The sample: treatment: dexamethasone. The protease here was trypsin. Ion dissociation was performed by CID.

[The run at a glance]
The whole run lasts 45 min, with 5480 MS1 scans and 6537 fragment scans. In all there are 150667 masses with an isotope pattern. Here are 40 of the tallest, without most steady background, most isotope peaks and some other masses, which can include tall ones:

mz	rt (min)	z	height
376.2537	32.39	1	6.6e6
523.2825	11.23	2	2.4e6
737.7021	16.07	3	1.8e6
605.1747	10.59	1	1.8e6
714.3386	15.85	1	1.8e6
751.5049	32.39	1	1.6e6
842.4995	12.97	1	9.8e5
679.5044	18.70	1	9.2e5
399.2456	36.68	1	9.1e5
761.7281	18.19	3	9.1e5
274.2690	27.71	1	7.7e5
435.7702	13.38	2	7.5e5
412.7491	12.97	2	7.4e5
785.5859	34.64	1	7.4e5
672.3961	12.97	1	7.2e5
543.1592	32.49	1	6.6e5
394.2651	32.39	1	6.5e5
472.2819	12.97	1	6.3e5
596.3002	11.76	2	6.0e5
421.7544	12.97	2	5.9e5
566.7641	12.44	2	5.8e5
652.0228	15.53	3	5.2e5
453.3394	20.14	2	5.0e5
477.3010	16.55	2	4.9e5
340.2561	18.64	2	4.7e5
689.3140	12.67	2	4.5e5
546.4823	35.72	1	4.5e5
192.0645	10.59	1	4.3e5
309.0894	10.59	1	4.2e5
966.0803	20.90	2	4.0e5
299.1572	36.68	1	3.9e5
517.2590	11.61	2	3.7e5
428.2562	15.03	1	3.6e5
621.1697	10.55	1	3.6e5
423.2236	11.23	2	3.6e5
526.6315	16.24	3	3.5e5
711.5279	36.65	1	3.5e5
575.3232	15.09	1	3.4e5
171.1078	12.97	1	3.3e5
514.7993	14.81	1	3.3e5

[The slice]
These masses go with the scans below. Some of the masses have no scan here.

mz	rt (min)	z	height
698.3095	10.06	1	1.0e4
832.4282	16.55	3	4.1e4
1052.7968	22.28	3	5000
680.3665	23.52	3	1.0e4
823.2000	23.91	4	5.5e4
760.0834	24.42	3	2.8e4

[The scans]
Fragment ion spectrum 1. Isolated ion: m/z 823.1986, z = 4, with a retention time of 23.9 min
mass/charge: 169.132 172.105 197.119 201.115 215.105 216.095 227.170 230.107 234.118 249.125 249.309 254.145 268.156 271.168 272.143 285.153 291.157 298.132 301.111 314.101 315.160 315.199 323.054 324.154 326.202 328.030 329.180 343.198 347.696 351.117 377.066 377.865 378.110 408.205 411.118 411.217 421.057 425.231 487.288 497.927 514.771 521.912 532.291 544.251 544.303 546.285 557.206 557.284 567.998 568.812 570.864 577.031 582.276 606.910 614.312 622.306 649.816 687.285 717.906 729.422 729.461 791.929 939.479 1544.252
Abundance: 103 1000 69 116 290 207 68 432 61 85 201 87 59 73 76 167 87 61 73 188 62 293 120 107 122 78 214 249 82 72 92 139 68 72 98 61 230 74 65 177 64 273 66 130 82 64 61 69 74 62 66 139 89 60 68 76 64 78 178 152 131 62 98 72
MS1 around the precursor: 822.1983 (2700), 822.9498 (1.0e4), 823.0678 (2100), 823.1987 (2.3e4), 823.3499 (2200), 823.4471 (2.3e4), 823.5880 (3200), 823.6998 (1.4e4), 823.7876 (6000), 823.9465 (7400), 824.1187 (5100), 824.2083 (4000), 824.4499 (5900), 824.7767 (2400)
Peak assignments:
* 291.157 = y3 +GSK
* 487.288 = y5 +PV
* 544.303 = y6 +G
* 729.422 = y8 +GK
* 514.771 = y11^2 +AID
* 230.107 = b3 +TGA
* 343.198 = b4 +I
* 557.284 = b6 +VD
* 939.479 = y10-H2O
* 315.199 = a4
ID: TGAIVDVPVGDELLGRVVDALGNAIDGKGPVGSK with an M+1 precursor, probability 55%

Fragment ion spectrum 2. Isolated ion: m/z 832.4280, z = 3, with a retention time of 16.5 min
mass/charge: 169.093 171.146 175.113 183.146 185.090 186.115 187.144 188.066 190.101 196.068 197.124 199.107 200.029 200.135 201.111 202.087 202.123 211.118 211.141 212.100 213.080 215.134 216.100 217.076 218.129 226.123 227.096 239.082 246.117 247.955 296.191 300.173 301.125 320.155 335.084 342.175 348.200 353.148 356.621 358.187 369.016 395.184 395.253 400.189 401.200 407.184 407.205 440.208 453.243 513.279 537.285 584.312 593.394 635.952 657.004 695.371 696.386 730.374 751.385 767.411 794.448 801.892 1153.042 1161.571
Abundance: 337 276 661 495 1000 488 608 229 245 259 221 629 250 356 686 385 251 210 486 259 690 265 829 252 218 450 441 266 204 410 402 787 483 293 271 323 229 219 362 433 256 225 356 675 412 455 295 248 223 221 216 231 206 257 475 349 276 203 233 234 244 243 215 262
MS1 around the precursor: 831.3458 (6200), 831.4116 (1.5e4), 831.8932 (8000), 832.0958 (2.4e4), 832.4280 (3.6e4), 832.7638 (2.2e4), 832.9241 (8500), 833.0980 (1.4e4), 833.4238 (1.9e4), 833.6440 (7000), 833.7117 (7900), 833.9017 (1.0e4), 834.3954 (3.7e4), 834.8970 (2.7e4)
Peak assignments:
* 175.113 = y1 +R
* 730.374 = y6
* 1161.571 = y10
* 801.892 = y15^2
* 301.125 = b2 +YH
* 400.189 = b3 +V
* 695.371 = b6 +PVV
* 348.200 = b6^2
* 794.448 = b7 +V
* 584.312 = y5-NH3
* 696.386 = b6+i
ID: YHVPVVVVPEGSASDTQEQ[+0.9840]AILR, probability 55%; or YHVPVVVVPEGSASDTQ[+0.9840]EQAILR, probability 15%

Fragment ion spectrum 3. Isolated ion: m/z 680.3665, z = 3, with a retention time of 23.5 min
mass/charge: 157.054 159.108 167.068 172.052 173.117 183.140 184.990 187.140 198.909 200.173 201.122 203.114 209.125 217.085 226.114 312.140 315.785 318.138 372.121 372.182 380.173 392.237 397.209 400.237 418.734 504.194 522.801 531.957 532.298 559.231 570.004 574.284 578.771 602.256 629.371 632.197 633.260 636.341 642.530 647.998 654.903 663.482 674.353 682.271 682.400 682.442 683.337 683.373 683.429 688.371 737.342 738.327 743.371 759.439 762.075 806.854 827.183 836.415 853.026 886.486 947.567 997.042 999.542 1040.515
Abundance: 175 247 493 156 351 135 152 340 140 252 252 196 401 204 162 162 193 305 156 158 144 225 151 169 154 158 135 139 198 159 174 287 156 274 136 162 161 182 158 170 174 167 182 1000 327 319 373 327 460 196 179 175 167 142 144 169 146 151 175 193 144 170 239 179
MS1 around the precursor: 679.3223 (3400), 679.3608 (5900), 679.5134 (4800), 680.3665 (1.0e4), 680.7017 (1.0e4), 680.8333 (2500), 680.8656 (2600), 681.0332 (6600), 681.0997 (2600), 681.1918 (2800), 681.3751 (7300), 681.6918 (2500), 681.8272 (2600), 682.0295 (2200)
Peak assignments:
* 574.284 = y5
* 737.342 = y6 +Y
* 836.415 = y7 +V
* 1040.515 = y9 +FG
* 201.122 = b2 +VT
* 886.486 = b8
* 999.542 = b9 +L
* 674.353 = p-H2O^3
ID: VTPQSLFILFGVYGDVQR, probability 85%

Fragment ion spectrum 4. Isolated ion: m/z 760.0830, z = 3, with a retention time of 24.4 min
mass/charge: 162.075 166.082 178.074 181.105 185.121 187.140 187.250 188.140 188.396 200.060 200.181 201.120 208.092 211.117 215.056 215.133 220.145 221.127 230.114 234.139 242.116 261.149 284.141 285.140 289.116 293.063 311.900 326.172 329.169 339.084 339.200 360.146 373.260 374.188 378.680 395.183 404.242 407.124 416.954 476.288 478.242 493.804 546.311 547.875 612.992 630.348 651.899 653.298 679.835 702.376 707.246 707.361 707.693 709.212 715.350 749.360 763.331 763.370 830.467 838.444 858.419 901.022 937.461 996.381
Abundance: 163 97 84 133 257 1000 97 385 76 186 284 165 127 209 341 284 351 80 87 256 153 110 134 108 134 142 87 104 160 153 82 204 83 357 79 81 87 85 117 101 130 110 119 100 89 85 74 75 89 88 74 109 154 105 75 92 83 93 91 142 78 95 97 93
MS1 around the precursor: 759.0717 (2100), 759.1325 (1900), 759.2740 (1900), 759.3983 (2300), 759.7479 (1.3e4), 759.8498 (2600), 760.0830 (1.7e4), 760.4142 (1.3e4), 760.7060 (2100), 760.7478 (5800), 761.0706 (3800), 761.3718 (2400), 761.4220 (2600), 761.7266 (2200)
Peak assignments:
* 234.139 = y2 +SK
* 404.242 = y4 +AV
* 546.311 = y6 +AA
* 702.376 = y8 +GV
* 830.467 = y10 +AG
* 901.022 = y19^2
* 215.133 = b2 +TL
* 937.461 = b19^2
* 715.350 = b13-H2O^2
* 187.140 = a2
* 329.169 = internal AAVS
* 360.146 = internal FDP
* 630.348 = internal PVSFAK
ID: TLFDPVSFAKDLLAGGVAAAVSK with an M+1 precursor, probability 80%

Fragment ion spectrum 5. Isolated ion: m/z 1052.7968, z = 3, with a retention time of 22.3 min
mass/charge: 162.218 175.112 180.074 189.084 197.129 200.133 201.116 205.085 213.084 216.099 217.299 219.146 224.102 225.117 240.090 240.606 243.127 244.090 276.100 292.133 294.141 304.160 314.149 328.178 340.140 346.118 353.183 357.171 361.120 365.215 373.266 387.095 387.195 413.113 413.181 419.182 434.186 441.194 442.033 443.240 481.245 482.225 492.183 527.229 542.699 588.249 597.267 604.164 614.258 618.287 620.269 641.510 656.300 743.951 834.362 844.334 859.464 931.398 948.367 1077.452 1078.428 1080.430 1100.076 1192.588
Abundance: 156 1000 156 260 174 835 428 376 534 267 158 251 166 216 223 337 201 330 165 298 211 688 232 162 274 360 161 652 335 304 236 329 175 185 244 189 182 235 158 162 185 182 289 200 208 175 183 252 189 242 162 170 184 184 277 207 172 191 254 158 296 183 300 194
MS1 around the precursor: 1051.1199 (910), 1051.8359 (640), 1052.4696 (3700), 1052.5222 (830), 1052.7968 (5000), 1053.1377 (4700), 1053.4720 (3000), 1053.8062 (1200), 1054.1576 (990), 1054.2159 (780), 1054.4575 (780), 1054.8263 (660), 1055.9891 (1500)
Peak assignments:
* 175.112 = y1 +R
* 304.160 = y2 +E
* 419.182 = y3 +D
* 618.287 = y5 +QA
* 834.362 = y7 +SE
* 948.367 = y8 +N
* 1077.452 = y9 +E
* 244.090 = b2 +QD
* 357.171 = b3 +L
* 931.398 = y8-NH3
* 340.140 = b3-NH3
* 527.229 = b5-H2O
* 614.258 = b6-H2O
* 216.099 = a2
* 328.178 = internal VVE
* 346.118 = internal SEE
ID: QDLSTSYQELSEELEQVVENSEQADER with an M+1 precursor, probability 30%; or QDLSTSYQ[+0.9840]ELSEELEQVVENSEQADER, probability 25%; or QDLSTSYQELSEELEQ[+0.9840]VVENSEQADER, probability 20%; or QDLSTSYQELSEELEQVVEN[+0.9840]SEQADER, probability 10%

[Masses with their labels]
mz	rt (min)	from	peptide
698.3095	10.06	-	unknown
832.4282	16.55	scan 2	YHVPVVVVPEGSASDTQEQ[+0.9840]AILR (uncertain)
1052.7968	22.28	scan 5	QDLSTSYQELSEELEQVVENSEQADER with an M+1 precursor (uncertain)
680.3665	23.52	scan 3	VTPQSLFILFGVYGDVQR
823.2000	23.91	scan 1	TGAIVDVPVGDELLGRVVDALGNAIDGKGPVGSK with an M+1 precursor (uncertain)
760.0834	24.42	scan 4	TLFDPVSFAKDLLAGGVAAAVSK with an M+1 precursor (uncertain)